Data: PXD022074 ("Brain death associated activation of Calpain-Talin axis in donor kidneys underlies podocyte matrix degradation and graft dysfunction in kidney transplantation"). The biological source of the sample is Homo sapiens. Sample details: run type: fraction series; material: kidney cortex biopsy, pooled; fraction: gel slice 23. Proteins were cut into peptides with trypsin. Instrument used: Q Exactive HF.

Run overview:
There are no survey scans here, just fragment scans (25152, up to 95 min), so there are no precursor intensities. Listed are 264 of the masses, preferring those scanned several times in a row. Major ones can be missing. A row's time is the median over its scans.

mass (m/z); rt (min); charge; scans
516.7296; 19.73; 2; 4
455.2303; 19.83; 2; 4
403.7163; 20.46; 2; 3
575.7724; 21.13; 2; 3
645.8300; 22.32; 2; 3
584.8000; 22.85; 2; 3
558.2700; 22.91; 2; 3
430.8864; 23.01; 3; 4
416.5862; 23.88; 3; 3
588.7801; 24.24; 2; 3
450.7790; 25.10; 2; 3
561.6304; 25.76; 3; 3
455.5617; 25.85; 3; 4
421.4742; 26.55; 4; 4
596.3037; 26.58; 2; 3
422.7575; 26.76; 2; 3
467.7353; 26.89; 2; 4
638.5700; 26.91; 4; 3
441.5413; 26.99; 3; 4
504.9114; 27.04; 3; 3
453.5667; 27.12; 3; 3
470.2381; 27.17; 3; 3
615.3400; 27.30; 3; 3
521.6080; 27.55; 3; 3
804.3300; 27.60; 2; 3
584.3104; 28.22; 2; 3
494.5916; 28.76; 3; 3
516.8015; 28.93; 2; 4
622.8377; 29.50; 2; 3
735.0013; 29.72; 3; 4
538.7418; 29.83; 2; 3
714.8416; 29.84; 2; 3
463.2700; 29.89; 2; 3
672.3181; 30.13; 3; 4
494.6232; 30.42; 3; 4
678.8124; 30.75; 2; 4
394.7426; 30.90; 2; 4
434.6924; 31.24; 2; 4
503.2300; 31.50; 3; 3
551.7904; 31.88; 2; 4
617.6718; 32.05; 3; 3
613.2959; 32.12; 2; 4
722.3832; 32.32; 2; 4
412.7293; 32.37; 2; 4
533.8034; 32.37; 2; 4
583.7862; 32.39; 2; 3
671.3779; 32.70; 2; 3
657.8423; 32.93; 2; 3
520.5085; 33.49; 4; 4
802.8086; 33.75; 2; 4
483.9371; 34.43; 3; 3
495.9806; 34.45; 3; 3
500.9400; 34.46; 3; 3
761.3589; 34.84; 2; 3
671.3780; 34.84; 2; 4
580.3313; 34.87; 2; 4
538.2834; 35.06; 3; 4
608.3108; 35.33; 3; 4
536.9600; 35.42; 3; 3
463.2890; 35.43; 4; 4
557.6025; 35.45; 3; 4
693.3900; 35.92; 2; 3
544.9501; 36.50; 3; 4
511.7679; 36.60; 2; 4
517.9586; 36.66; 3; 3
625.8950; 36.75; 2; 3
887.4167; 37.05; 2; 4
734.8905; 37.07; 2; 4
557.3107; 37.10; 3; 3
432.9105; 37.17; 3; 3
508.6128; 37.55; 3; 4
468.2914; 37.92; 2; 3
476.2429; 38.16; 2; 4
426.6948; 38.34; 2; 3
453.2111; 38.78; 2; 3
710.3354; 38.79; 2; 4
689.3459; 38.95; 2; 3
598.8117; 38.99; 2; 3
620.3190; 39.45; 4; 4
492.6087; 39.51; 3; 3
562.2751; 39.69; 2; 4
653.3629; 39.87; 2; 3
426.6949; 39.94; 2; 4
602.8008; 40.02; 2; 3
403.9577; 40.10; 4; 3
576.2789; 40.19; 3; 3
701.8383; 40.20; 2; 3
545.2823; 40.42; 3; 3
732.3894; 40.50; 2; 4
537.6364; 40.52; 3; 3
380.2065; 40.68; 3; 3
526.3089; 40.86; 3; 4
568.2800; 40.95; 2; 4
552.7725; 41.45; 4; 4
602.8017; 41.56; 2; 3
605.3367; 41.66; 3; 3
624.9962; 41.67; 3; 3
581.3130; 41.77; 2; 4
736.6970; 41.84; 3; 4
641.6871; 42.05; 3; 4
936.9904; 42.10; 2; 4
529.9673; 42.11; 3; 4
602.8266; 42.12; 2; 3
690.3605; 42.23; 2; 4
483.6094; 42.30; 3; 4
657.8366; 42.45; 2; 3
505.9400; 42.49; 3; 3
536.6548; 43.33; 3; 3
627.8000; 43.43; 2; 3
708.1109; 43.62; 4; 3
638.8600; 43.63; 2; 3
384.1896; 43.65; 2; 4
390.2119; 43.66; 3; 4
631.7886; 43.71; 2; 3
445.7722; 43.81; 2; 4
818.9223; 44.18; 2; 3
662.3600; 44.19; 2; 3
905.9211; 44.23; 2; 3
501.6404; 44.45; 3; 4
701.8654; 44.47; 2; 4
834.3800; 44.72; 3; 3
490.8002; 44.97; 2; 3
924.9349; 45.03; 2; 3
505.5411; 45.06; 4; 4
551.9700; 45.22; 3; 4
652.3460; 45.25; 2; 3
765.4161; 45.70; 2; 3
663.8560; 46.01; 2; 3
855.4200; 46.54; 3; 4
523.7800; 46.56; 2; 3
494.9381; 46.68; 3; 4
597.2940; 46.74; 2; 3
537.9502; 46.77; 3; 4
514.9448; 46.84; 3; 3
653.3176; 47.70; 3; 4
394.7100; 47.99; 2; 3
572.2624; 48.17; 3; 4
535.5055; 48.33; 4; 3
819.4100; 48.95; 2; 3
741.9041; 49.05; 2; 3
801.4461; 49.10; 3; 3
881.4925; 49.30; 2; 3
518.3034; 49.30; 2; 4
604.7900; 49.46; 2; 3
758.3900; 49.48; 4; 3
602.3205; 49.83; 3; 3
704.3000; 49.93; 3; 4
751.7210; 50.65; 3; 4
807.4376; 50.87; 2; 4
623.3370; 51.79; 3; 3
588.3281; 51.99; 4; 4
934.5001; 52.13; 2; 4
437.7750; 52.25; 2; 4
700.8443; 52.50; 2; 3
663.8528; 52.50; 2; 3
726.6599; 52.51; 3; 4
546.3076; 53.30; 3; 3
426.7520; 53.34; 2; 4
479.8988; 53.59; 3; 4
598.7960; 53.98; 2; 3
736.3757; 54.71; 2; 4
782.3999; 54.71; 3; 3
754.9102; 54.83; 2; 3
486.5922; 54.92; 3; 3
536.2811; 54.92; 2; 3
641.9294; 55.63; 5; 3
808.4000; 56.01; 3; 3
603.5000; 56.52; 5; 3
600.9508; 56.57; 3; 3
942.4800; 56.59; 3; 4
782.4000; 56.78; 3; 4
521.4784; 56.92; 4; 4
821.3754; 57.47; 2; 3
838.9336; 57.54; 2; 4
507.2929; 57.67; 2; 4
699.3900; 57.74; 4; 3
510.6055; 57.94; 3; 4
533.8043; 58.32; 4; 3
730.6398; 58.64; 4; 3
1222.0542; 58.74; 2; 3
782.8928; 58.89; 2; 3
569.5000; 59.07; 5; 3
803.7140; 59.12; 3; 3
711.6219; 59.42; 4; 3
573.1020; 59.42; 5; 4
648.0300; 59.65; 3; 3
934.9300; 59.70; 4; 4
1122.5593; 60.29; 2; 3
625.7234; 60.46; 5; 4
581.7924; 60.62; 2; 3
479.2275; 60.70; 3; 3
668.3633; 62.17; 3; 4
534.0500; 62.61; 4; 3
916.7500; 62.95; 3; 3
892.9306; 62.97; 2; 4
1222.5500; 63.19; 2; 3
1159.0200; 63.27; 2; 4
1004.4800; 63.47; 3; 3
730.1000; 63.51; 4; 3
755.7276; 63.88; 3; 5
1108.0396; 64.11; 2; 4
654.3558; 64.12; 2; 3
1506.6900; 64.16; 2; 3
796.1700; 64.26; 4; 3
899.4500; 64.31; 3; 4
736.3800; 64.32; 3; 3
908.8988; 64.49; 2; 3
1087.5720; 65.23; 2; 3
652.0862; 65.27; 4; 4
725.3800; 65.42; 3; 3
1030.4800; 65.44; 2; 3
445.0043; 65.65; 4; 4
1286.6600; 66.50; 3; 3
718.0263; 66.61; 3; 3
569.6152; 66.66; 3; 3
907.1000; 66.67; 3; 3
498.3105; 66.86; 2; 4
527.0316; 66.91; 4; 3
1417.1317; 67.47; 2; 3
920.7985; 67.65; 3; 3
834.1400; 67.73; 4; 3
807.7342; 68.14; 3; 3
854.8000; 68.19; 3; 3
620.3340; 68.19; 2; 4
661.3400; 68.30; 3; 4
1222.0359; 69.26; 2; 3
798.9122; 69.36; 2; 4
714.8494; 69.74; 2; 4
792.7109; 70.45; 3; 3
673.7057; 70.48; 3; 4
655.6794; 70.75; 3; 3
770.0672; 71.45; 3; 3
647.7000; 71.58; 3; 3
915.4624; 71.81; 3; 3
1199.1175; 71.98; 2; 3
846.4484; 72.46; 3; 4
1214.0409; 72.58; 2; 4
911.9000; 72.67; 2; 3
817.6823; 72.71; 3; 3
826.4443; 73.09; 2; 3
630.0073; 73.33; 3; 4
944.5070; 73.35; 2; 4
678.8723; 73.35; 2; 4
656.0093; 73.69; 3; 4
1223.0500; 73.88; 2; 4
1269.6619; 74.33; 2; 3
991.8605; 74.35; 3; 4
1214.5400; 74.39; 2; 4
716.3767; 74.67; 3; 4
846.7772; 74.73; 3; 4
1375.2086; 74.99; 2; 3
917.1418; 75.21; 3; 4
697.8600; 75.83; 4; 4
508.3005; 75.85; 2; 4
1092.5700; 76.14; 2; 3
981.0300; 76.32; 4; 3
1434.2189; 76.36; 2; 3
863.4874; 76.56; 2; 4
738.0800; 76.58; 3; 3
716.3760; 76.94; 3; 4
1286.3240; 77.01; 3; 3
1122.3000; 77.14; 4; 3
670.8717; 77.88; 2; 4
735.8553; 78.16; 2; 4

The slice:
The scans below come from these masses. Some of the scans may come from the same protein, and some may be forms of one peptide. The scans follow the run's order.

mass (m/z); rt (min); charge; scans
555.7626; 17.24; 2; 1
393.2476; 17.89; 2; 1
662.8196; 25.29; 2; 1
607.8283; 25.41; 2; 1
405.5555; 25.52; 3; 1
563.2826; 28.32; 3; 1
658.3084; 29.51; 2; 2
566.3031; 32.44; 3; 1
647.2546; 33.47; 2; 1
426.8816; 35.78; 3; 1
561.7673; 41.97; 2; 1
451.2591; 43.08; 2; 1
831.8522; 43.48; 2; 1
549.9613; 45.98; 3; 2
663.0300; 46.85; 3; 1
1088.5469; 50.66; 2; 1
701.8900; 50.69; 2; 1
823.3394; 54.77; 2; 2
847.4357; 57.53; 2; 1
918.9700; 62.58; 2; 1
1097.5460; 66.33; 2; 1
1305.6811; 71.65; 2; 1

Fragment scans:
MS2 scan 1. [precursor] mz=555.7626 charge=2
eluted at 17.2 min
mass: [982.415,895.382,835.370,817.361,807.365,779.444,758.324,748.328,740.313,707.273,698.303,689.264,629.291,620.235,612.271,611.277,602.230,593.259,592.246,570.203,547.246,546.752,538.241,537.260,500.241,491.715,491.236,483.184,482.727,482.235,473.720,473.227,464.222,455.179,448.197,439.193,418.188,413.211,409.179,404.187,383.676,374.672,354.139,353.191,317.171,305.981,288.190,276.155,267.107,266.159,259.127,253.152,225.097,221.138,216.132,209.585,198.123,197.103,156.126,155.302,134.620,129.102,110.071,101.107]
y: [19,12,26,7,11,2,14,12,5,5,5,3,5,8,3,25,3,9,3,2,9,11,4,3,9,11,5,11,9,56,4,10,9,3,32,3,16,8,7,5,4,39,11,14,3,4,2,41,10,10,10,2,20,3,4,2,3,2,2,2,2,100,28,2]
Best match: KSHEESHKE
Confidence in the match: confident, 99%
Protein: Protein S100-A8 (S100A8, P05109)
Peak assignments: 276.16 (y2); 413.21 (y3); 500.24 (y4); 629.29 (y5); 758.32 (y6); 895.38 (y7); 448.20 (y7 2+); 982.42 (y8); 491.72 (y8 2+); 216.13 (b2); 353.19 (b3); 482.24 (b4); 611.28 (b5); 698.30 (b6); 835.37 (b7); 418.19 (b7 2+); 259.13 (y2-NH3); 612.27 (y5-NH3); 740.31 (y6-H2O); 439.19 (y7-H2O 2+); 198.12 (b2-H2O); 464.22 (b4-H2O); 593.26 (b5-H2O); 817.36 (b7-H2O); 409.18 (b7-H2O 2+); 473.23 (b8-H2O 2+); 473.72 (b8-NH3 2+); 101.11 (a1); 546.75 (p-H2O 2+); 547.25 (p-NH3 2+); 197.10 (int. SH-CO); 225.10 (int. SH); 266.16 (int. HK); 267.11 (int. HE); 354.14 (int. SHE); 483.18 (int. SHEE); 110.07 (immonium H)

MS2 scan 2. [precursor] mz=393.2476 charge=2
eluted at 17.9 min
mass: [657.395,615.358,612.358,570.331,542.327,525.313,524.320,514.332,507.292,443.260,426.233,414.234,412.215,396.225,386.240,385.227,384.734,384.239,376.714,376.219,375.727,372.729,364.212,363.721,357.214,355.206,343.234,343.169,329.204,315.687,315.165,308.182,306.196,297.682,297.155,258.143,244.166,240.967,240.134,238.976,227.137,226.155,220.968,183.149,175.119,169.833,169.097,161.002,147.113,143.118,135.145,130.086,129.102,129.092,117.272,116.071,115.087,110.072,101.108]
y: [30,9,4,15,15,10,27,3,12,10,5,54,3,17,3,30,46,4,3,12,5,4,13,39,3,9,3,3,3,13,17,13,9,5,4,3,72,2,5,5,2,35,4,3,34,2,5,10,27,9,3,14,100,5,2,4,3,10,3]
Best match: KGEKVPK
Confidence in the match: confident, 98%
Protein: Non-histone chromosomal protein HMG-17 (HMGN2, P05204)
Peak assignments: 147.11 (y1); 244.17 (y2); 343.23 (y3); 657.40 (y6); 329.20 (y6 2+); 315.17 (b3); 443.26 (b4); 542.33 (b5); 129.10 (y1-H2O); 130.09 (y1-NH3); 226.16 (y2-H2O); 227.14 (y2-NH3); 169.10 (b2-NH3); 297.16 (b3-H2O); 426.23 (b4-NH3); 524.32 (b5-H2O); 525.31 (b5-NH3); 101.11 (a1); 514.33 (a5); 384.24 (p-H2O 2+); 384.73 (p-NH3 2+); 357.21 (int. EKV); 414.23 (int. GEKV)

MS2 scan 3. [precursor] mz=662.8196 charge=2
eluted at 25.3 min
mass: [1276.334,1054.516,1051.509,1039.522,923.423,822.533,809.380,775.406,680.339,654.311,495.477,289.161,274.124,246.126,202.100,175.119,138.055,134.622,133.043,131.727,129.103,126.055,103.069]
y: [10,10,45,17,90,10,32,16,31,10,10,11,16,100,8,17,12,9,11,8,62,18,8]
Best match: C[Carbamidomethyl]LKNEYVENR
Confidence in the match: confident, 99%
Protein: COX assembly mitochondrial protein 2 homolog (CMC2, Q9NRP2)
Peak assignments: 175.12 (y1); 289.16 (y2); 680.34 (y5); 809.38 (y6); 923.42 (y7); 1051.51 (y8); 274.12 (b2); 133.04 (a1); 246.13 (a2); 654.31 (p-NH3 2+)

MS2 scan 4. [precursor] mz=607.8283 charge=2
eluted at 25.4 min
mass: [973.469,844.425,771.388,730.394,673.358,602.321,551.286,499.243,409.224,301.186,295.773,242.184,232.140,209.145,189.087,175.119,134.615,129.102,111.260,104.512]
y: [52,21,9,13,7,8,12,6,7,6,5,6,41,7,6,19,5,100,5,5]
Best match: IKENGAAALDGR
Confidence in the match: confident, 99%
Protein: Synaptojanin-2-binding protein (SYNJ2BP, P57105)
Peak assignments: 175.12 (y1); 232.14 (y2); 602.32 (y6); 673.36 (y7); 844.43 (y9); 973.47 (y10); 551.29 (y11 2+); 242.18 (b2)

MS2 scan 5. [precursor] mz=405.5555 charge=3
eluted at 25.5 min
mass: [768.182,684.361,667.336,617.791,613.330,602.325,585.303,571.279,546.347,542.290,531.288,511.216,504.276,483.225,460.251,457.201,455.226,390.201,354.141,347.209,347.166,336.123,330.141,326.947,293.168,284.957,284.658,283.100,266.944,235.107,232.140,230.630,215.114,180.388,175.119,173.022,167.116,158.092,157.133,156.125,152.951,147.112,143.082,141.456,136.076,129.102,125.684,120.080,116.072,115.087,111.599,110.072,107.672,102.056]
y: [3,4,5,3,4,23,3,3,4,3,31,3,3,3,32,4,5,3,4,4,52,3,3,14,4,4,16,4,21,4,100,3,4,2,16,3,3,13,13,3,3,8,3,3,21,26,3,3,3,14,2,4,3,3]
The same neutral mass as scan 4, at another charge and at about the same time. Shared peaks include that scan's y1, y2 and y6.
Best match: IKENGAAALDGR
Confidence in the match: confident, 98%
Protein: Synaptojanin-2-binding protein (SYNJ2BP, P57105)
Peak assignments: 175.12 (y1); 232.14 (y2); 347.17 (y3); 460.25 (y4); 230.63 (y4 2+); 531.29 (y5); 602.33 (y6); 542.29 (b5); 613.33 (b6); 684.36 (b7); 158.09 (y1-NH3); 215.11 (y2-NH3); 330.14 (y3-NH3); 585.30 (y6-NH3); 667.34 (b7-NH3); 115.09 (int. AA-CO); 143.08 (int. AA); 102.06 (immonium E)

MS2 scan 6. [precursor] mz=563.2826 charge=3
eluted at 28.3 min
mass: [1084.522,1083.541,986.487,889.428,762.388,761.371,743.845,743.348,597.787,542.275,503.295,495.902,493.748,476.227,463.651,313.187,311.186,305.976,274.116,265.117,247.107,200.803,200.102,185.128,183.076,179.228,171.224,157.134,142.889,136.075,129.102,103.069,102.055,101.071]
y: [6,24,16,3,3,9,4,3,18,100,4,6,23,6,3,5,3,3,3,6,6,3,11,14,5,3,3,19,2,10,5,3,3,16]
Best match: LAQYEPPQEEKRAE
Confidence in the match: confident, 99%
Protein: c-Myc-binding protein (MYCBP, Q99417)
Peak assignments: 503.30 (y4); 761.37 (y6); 889.43 (y7); 986.49 (y8); 493.75 (y8 2+); 1083.54 (y9); 542.28 (y9 2+); 185.13 (b2); 313.19 (b3); 597.79 (y10-H2O 2+); 743.35 (y12-H2O 2+); 743.85 (y12-NH3 2+); 157.13 (a2); 200.10 (int. AQ); 101.07 (immonium Q); 102.06 (immonium E); 136.08 (immonium Y)

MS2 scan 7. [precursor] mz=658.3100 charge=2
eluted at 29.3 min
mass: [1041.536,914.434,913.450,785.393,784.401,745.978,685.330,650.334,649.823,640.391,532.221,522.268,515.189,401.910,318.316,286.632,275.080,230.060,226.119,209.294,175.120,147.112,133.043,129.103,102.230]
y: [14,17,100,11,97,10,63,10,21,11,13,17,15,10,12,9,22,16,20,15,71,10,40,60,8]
Best match: C[Carbamidomethyl]NKEVYFAER
Confidence in the match: confident, 99%
Protein: Cysteine-rich protein 1 (CRIP1, P50238)
Peak assignments: 175.12 (y1); 522.27 (y4); 685.33 (y5); 784.40 (y6); 913.45 (y7); 1041.54 (y8); 275.08 (b2); 532.22 (b4); 515.19 (b4-NH3); 133.04 (a1)

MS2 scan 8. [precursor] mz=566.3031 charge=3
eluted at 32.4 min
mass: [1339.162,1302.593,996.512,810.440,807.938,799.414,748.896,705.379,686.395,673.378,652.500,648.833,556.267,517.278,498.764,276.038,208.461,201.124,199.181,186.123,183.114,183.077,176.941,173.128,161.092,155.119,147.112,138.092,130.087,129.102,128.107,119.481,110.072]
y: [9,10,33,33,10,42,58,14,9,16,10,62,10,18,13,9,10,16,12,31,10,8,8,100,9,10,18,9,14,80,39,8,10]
Best match: VTSLGKDWHRPC[Carbamidomethyl]LK
Confidence in the match: confident, 99%
Protein: Cysteine-rich protein 1 (CRIP1, P50238)
Peak assignments: 147.11 (y1); 517.28 (y4); 673.38 (y5); 810.44 (y6); 996.51 (y7); 498.76 (y7 2+); 556.27 (y8 2+); 648.83 (y10 2+); 705.38 (y11 2+); 748.90 (y12 2+); 799.41 (y13 2+); 201.12 (b2); 129.10 (y1-H2O); 130.09 (y1-NH3); 183.11 (b2-H2O); 173.13 (a2); 186.12 (int. GK); 110.07 (immonium H)

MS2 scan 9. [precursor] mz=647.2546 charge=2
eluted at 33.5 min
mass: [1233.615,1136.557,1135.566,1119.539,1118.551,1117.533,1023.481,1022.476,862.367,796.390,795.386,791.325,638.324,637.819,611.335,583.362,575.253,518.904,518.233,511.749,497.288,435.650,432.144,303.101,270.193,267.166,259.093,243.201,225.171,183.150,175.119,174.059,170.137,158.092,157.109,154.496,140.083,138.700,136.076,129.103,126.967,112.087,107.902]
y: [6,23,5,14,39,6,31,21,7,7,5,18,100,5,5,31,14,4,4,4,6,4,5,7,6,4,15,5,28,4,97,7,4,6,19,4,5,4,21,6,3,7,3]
Best match: [Acetyl]-MEEASEGGGNDR
Confidence in the match: confident, 99%
Protein: Vesicle-associated membrane protein 8 (VAMP8, Q9BV40)
Peak assignments: 175.12 (y1); 518.23 (y5); 575.25 (y6); 791.33 (y8); 862.37 (y9); 174.06 (b1); 303.10 (b2); 432.14 (b3); 157.11 (y1-H2O); 158.09 (y1-NH3); 112.09 (immonium R-NH3)

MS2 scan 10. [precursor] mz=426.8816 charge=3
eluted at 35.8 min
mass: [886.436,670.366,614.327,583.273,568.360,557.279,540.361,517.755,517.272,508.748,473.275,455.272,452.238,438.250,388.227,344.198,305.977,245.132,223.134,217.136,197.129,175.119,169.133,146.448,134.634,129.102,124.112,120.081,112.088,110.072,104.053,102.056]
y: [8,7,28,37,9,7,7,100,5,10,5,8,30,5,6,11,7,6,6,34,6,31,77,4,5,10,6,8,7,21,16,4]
Best match: LMMSELENRR
Confidence in the match: confident, 99%
Protein: Adenylate kinase 4, mitochondrial (AK4, P27144)
Peak assignments: 175.12 (y1); 223.13 (y3 2+); 344.20 (y5 2+); 452.24 (y7 2+); 517.76 (y8 2+); 583.27 (y9 2+); 245.13 (b2); 557.28 (y4-NH3); 670.37 (y5-NH3); 886.44 (y7-NH3); 508.75 (y8-H2O 2+); 217.14 (a2); 102.06 (immonium E); 104.05 (immonium M); 112.09 (immonium R-NH3)

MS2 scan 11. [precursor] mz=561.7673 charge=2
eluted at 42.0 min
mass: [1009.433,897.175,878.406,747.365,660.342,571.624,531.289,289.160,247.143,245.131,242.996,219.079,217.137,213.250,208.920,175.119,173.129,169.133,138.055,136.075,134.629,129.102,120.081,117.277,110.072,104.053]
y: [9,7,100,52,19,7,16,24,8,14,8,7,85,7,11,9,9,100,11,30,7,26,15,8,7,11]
Best match: LMMSELENR
Confidence in the match: confident, 99%
Protein: Adenylate kinase 4, mitochondrial (AK4, P27144)
Peak assignments: 175.12 (y1); 289.16 (y2); 531.29 (y4); 660.34 (y5); 747.37 (y6); 878.41 (y7); 1009.43 (y8); 245.13 (b2); 217.14 (a2); 219.08 (int. MS); 104.05 (immonium M)

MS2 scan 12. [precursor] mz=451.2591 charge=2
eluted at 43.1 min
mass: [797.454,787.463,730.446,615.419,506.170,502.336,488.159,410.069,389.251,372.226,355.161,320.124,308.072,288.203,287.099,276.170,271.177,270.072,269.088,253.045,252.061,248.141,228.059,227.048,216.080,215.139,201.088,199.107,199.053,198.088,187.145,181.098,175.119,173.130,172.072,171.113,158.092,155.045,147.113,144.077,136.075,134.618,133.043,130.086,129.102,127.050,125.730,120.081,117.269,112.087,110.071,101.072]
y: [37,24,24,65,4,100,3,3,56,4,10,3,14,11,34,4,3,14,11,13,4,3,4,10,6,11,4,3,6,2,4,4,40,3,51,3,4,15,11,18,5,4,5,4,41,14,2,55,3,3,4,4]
Best match: GGGDLNLKK
Confidence in the match: leaning, 80%
Lower-ranked matches: GGGDLLNKK (doubtful, 20%)
Two adjacent residues could be the other way round.
Protein: Pre-mRNA-splicing factor CWC25 homolog (CWC25, Q9NXE8), if the peptide is right
Peak assignments (best match): 147.11 (y1); 502.34 (y4); 615.42 (y5); 730.45 (y6); 787.46 (y7); 172.07 (b3); 287.10 (b4); 129.10 (y1-H2O); 130.09 (y1-NH3); 269.09 (b4-H2O); 144.08 (a3)

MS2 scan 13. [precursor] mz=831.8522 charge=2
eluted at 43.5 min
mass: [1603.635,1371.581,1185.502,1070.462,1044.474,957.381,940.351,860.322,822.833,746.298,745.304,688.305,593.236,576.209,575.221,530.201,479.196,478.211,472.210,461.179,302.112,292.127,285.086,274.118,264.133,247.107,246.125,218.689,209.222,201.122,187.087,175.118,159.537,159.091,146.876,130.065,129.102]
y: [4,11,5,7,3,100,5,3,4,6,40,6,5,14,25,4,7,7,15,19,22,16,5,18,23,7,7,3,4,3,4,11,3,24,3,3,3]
Best match: QYWDIPDGTDC[Carbamidomethyl]HR
Confidence in the match: confident, 99%
Protein: NADH dehydrogenase [ubiquinone] 1 alpha subcomplex subunit 11 (NDUFA11, Q86Y39)
Peak assignments: 175.12 (y1); 472.21 (y3); 745.30 (y6); 860.32 (y7); 957.38 (y8); 479.20 (y8 2+); 1070.46 (y9); 1185.50 (y10); 1371.58 (y11); 292.13 (b2); 478.21 (b3); 593.24 (b4); 940.35 (y8-NH3); 274.12 (b2-H2O); 461.18 (b3-NH3); 575.22 (b4-H2O); 576.21 (b4-NH3); 688.31 (b5-H2O); 264.13 (a2); 822.83 (p-H2O 2+); 302.11 (int. WD); 159.09 (immonium W)

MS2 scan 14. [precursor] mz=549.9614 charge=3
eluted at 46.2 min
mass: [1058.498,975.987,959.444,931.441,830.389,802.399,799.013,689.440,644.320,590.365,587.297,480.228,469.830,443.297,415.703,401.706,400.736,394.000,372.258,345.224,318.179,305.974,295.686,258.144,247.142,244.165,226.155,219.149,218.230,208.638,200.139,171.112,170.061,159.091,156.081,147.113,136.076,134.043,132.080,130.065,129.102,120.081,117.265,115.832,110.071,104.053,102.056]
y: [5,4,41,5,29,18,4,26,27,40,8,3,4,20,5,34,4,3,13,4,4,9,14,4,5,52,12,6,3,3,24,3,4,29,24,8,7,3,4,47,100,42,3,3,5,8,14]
Best match: MGRLEGWEVFAKPK
Confidence in the match: confident, 99%
Protein: NADH dehydrogenase [ubiquinone] 1 alpha subcomplex subunit 11 (NDUFA11, Q86Y39)
Peak assignments: 147.11 (y1); 244.17 (y2); 372.26 (y3); 443.30 (y4); 590.37 (y5); 295.69 (y5 2+); 689.44 (y6); 345.22 (y6 2+); 587.30 (b5); 644.32 (b6); 830.39 (b7); 415.70 (b7 2+); 959.44 (b8); 480.23 (b8 2+); 1058.50 (b9); 129.10 (y1-H2O); 226.16 (y2-H2O); 400.74 (y7-H2O 2+); 802.40 (a7); 931.44 (a8); 200.14 (int. AK); 219.15 (int. VF-CO); 247.14 (int. VF); 318.18 (int. VFA); 102.06 (immonium E); 104.05 (immonium M); 120.08 (immonium F); 159.09 (immonium W)

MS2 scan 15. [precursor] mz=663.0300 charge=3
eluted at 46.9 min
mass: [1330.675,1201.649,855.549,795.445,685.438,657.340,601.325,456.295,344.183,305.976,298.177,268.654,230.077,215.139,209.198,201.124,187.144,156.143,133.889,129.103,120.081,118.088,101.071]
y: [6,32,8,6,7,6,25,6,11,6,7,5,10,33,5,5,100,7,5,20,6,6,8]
Best match: LTELEKALNSIIDVYHK selected as M+1
Confidence in the match: doubtful, 35%
Lower-ranked matches: LTELEKALN[Deamidated]SIIDVYHK (doubtful, 25%); TITLEVEPSDTIENVKAK (doubtful, 15%)
Protein: Protein S100-A8 (S100A8, P05109), if the peptide is right
Peak assignments (best match): 1201.65 (y10); 601.33 (y10 2+); 215.14 (b2); 344.18 (b3); 129.10 (y1-H2O); 187.14 (a2); 201.12 (int. SI)

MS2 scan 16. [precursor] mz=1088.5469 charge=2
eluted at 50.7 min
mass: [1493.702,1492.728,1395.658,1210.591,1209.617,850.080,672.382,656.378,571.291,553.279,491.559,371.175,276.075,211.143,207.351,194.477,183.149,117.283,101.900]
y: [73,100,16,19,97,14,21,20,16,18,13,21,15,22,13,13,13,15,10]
Best match: LPLC[Carbamidomethyl]SLPGEPGNGPDQQLQR
Confidence in the match: fairly confident, 90%
Protein: Ataxin-7-like protein 3B (ATXN7L3B, Q96GX2)
Peak assignments: 672.38 (y5); 1209.62 (y11); 1395.66 (y13); 1492.73 (y14); 211.14 (b2); 571.29 (b5); 553.28 (b5-H2O); 183.15 (a2); 371.18 (int. PLC[Carbamidomethyl])

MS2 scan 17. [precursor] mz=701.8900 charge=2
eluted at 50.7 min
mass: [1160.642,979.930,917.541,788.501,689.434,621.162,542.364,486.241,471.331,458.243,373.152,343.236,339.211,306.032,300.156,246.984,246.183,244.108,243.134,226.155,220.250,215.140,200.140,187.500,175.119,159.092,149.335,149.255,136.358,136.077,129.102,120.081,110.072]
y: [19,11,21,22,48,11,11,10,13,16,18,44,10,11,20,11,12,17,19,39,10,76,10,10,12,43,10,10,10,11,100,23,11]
Best match: LEGWEVFAKPKV
Confidence in the match: confident, 99%
Protein: NADH dehydrogenase [ubiquinone] 1 alpha subcomplex subunit 11 (NDUFA11, Q86Y39)
Peak assignments: 246.18 (y2); 343.24 (y3); 471.33 (y4); 542.36 (y5); 689.43 (y6); 788.50 (y7); 917.54 (y8); 1160.64 (y10); 243.13 (b2); 300.16 (b3); 486.24 (b4); 215.14 (a2); 458.24 (a4); 200.14 (int. AK); 226.16 (int. KP); 244.11 (int. GW); 373.15 (int. EGW); 120.08 (immonium F); 159.09 (immonium W)

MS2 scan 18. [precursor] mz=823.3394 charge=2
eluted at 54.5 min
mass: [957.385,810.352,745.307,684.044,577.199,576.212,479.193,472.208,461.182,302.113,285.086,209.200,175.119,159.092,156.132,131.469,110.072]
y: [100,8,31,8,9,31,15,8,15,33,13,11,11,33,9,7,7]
Compared with scan 13, this peptide measures about 17.03 Da lighter. Recurring here: that scan's y1, y3, y6, y8 and y8 2+. Moved by the same mass: that scan's b3 to 461.18, b4 to 576.21.
Best match: [Gln->pyro-Glu]-QYWDIPDGTDC[Carbamidomethyl]HR
Confidence in the match: confident, 99%
Protein: NADH dehydrogenase [ubiquinone] 1 alpha subcomplex subunit 11 (NDUFA11, Q86Y39)
Peak assignments: 175.12 (y1); 472.21 (y3); 745.31 (y6); 957.39 (y8); 479.19 (y8 2+); 461.18 (b3); 576.21 (b4); 302.11 (int. WD); 110.07 (immonium H); 159.09 (immonium W)

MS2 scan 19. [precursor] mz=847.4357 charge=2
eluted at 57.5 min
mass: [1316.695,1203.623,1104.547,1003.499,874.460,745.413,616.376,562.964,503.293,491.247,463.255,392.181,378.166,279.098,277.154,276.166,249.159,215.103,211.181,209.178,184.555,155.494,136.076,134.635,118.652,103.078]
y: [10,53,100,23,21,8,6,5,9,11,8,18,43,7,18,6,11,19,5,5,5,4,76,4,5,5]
Best match: VDYLVTEEEINLTR
Confidence in the match: confident, 99%
Protein: Synaptojanin-2-binding protein (SYNJ2BP, P57105)
Peak assignments: 276.17 (y2); 503.29 (y4); 616.38 (y5); 745.41 (y6); 874.46 (y7); 1003.50 (y8); 1104.55 (y9); 1203.62 (y10); 1316.70 (y11); 215.10 (b2); 378.17 (b3); 491.25 (b4); 463.26 (a4); 249.16 (int. YL-CO); 277.15 (int. YL); 279.10 (int. DY); 392.18 (int. DYL); 136.08 (immonium Y)

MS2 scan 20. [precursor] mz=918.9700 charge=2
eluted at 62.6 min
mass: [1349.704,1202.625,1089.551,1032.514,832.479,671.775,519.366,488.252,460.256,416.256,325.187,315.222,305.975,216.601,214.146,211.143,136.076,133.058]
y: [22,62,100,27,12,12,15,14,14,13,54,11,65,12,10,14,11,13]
Best match: PLNYFLGGC[Carbamidomethyl]AGGLTLGAR
Confidence in the match: fairly confident, 90%
Protein: NADH dehydrogenase [ubiquinone] 1 alpha subcomplex subunit 11 (NDUFA11, Q86Y39)
Peak assignments: 416.26 (y4); 1032.51 (y11); 1089.55 (y12); 1202.63 (y13); 1349.70 (y14); 211.14 (b2); 325.19 (b3); 488.25 (b4); 460.26 (a4); 136.08 (immonium Y)

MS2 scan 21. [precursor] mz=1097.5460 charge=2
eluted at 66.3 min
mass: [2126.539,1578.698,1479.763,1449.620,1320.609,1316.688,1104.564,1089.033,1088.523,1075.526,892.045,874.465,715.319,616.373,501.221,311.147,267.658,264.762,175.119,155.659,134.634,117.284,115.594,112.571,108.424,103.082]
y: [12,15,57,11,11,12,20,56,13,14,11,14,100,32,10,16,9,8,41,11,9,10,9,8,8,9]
Relative to scan 19, the neutral mass is about 500.22 Da heavier. Recurring here: scan 19's y5, y7, y9 and y11. Shifted by that mass: that scan's b2 to 715.32 (b6 here).
Best match: [Acetyl]-MNGRVDYLVTEEEINLTR
Confidence in the match: fairly confident, 90%
Protein: Synaptojanin-2-binding protein (SYNJ2BP, P57105)
Peak assignments: 175.12 (y1); 616.37 (y5); 874.47 (y7); 1104.56 (y9); 1316.69 (y11); 1479.76 (y12); 501.22 (b4); 715.32 (b6); 1320.61 (b11); 1578.70 (b13); 1088.52 (p-H2O 2+); 1089.03 (p-NH3 2+)

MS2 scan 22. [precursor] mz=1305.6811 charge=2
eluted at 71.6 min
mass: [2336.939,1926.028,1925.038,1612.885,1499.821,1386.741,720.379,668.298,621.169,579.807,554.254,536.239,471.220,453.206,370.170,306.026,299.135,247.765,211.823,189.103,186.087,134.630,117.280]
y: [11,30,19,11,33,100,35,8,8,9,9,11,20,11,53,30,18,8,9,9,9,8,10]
Best match: [Acetyl]-AANATTNPSQLLPLELVDKC[Carbamidomethyl]IGSR
Confidence in the match: fairly confident, 90%
Protein: U6 snRNA-associated Sm-like protein LSm5 (LSM5, Q9Y4Y9)
Peak assignments: 720.38 (y6); 1386.74 (y12); 1499.82 (y13); 1612.89 (y14); 1925.04 (y17); 299.14 (b3); 370.17 (b4); 471.22 (b5); 453.21 (b5-H2O); 554.25 (b6-H2O); 668.30 (b7-H2O); 186.09 (int. AN); 1926.03 (y17 iso1)

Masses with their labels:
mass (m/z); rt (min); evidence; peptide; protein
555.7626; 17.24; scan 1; KSHEESHKE; S100A8
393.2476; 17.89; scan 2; KGEKVPK; HMGN2
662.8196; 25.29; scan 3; C[Carbamidomethyl]LKNEYVENR; CMC2
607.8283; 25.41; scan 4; IKENGAAALDGR; SYNJ2BP
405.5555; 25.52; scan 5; IKENGAAALDGR; SYNJ2BP
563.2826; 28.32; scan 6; LAQYEPPQEEKRAE; MYCBP
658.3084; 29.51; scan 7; C[Carbamidomethyl]NKEVYFAER; CRIP1
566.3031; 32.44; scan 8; VTSLGKDWHRPC[Carbamidomethyl]LK; CRIP1
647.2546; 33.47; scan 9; [Acetyl]-MEEASEGGGNDR; VAMP8
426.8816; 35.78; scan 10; LMMSELENRR; AK4
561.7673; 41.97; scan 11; LMMSELENR; AK4
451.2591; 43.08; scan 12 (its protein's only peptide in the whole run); GGGDLNLKK (uncertain); CWC25, if the peptide is right (rests on one peptide)
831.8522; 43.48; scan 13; QYWDIPDGTDC[Carbamidomethyl]HR; NDUFA11
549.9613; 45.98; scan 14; MGRLEGWEVFAKPK; NDUFA11
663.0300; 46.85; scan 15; LTELEKALNSIIDVYHK selected as M+1 (only a guess); S100A8, if the peptide is right
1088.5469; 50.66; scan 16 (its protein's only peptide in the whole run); LPLC[Carbamidomethyl]SLPGEPGNGPDQQLQR; ATXN7L3B (rests on one peptide)
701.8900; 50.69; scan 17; LEGWEVFAKPKV; NDUFA11
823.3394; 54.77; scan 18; [Gln->pyro-Glu]-QYWDIPDGTDC[Carbamidomethyl]HR; NDUFA11
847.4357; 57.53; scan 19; VDYLVTEEEINLTR; SYNJ2BP
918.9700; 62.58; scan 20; PLNYFLGGC[Carbamidomethyl]AGGLTLGAR; NDUFA11
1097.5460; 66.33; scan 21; [Acetyl]-MNGRVDYLVTEEEINLTR; SYNJ2BP
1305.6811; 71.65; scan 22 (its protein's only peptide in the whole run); [Acetyl]-AANATTNPSQLLPLELVDKC[Carbamidomethyl]IGSR; LSM5 (rests on one peptide)

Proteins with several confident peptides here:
- Scans 4, 5, 19 and 21: 3 peptides of Synaptojanin-2-binding protein (SYNJ2BP, P57105). These scans cover residues 1-18 and 47-58 of its 145 residues.
- Scans 7 and 8: 2 peptides of Cysteine-rich protein 1 (CRIP1, P50238). These scans cover residues 7-30 of its 77 residues.
- Scans 10 and 11: 2 peptides of Adenylate kinase 4, mitochondrial (AK4, P27144). These scans cover residues 72-81 of its 223 residues.
- Scans 13, 14, 17, 18 and 20: 4 peptides of NADH dehydrogenase [ubiquinone] 1 alpha subcomplex subunit 11 (NDUFA11, Q86Y39). These scans cover residues 8-20, 87-104 and 127-141 of its 141 residues.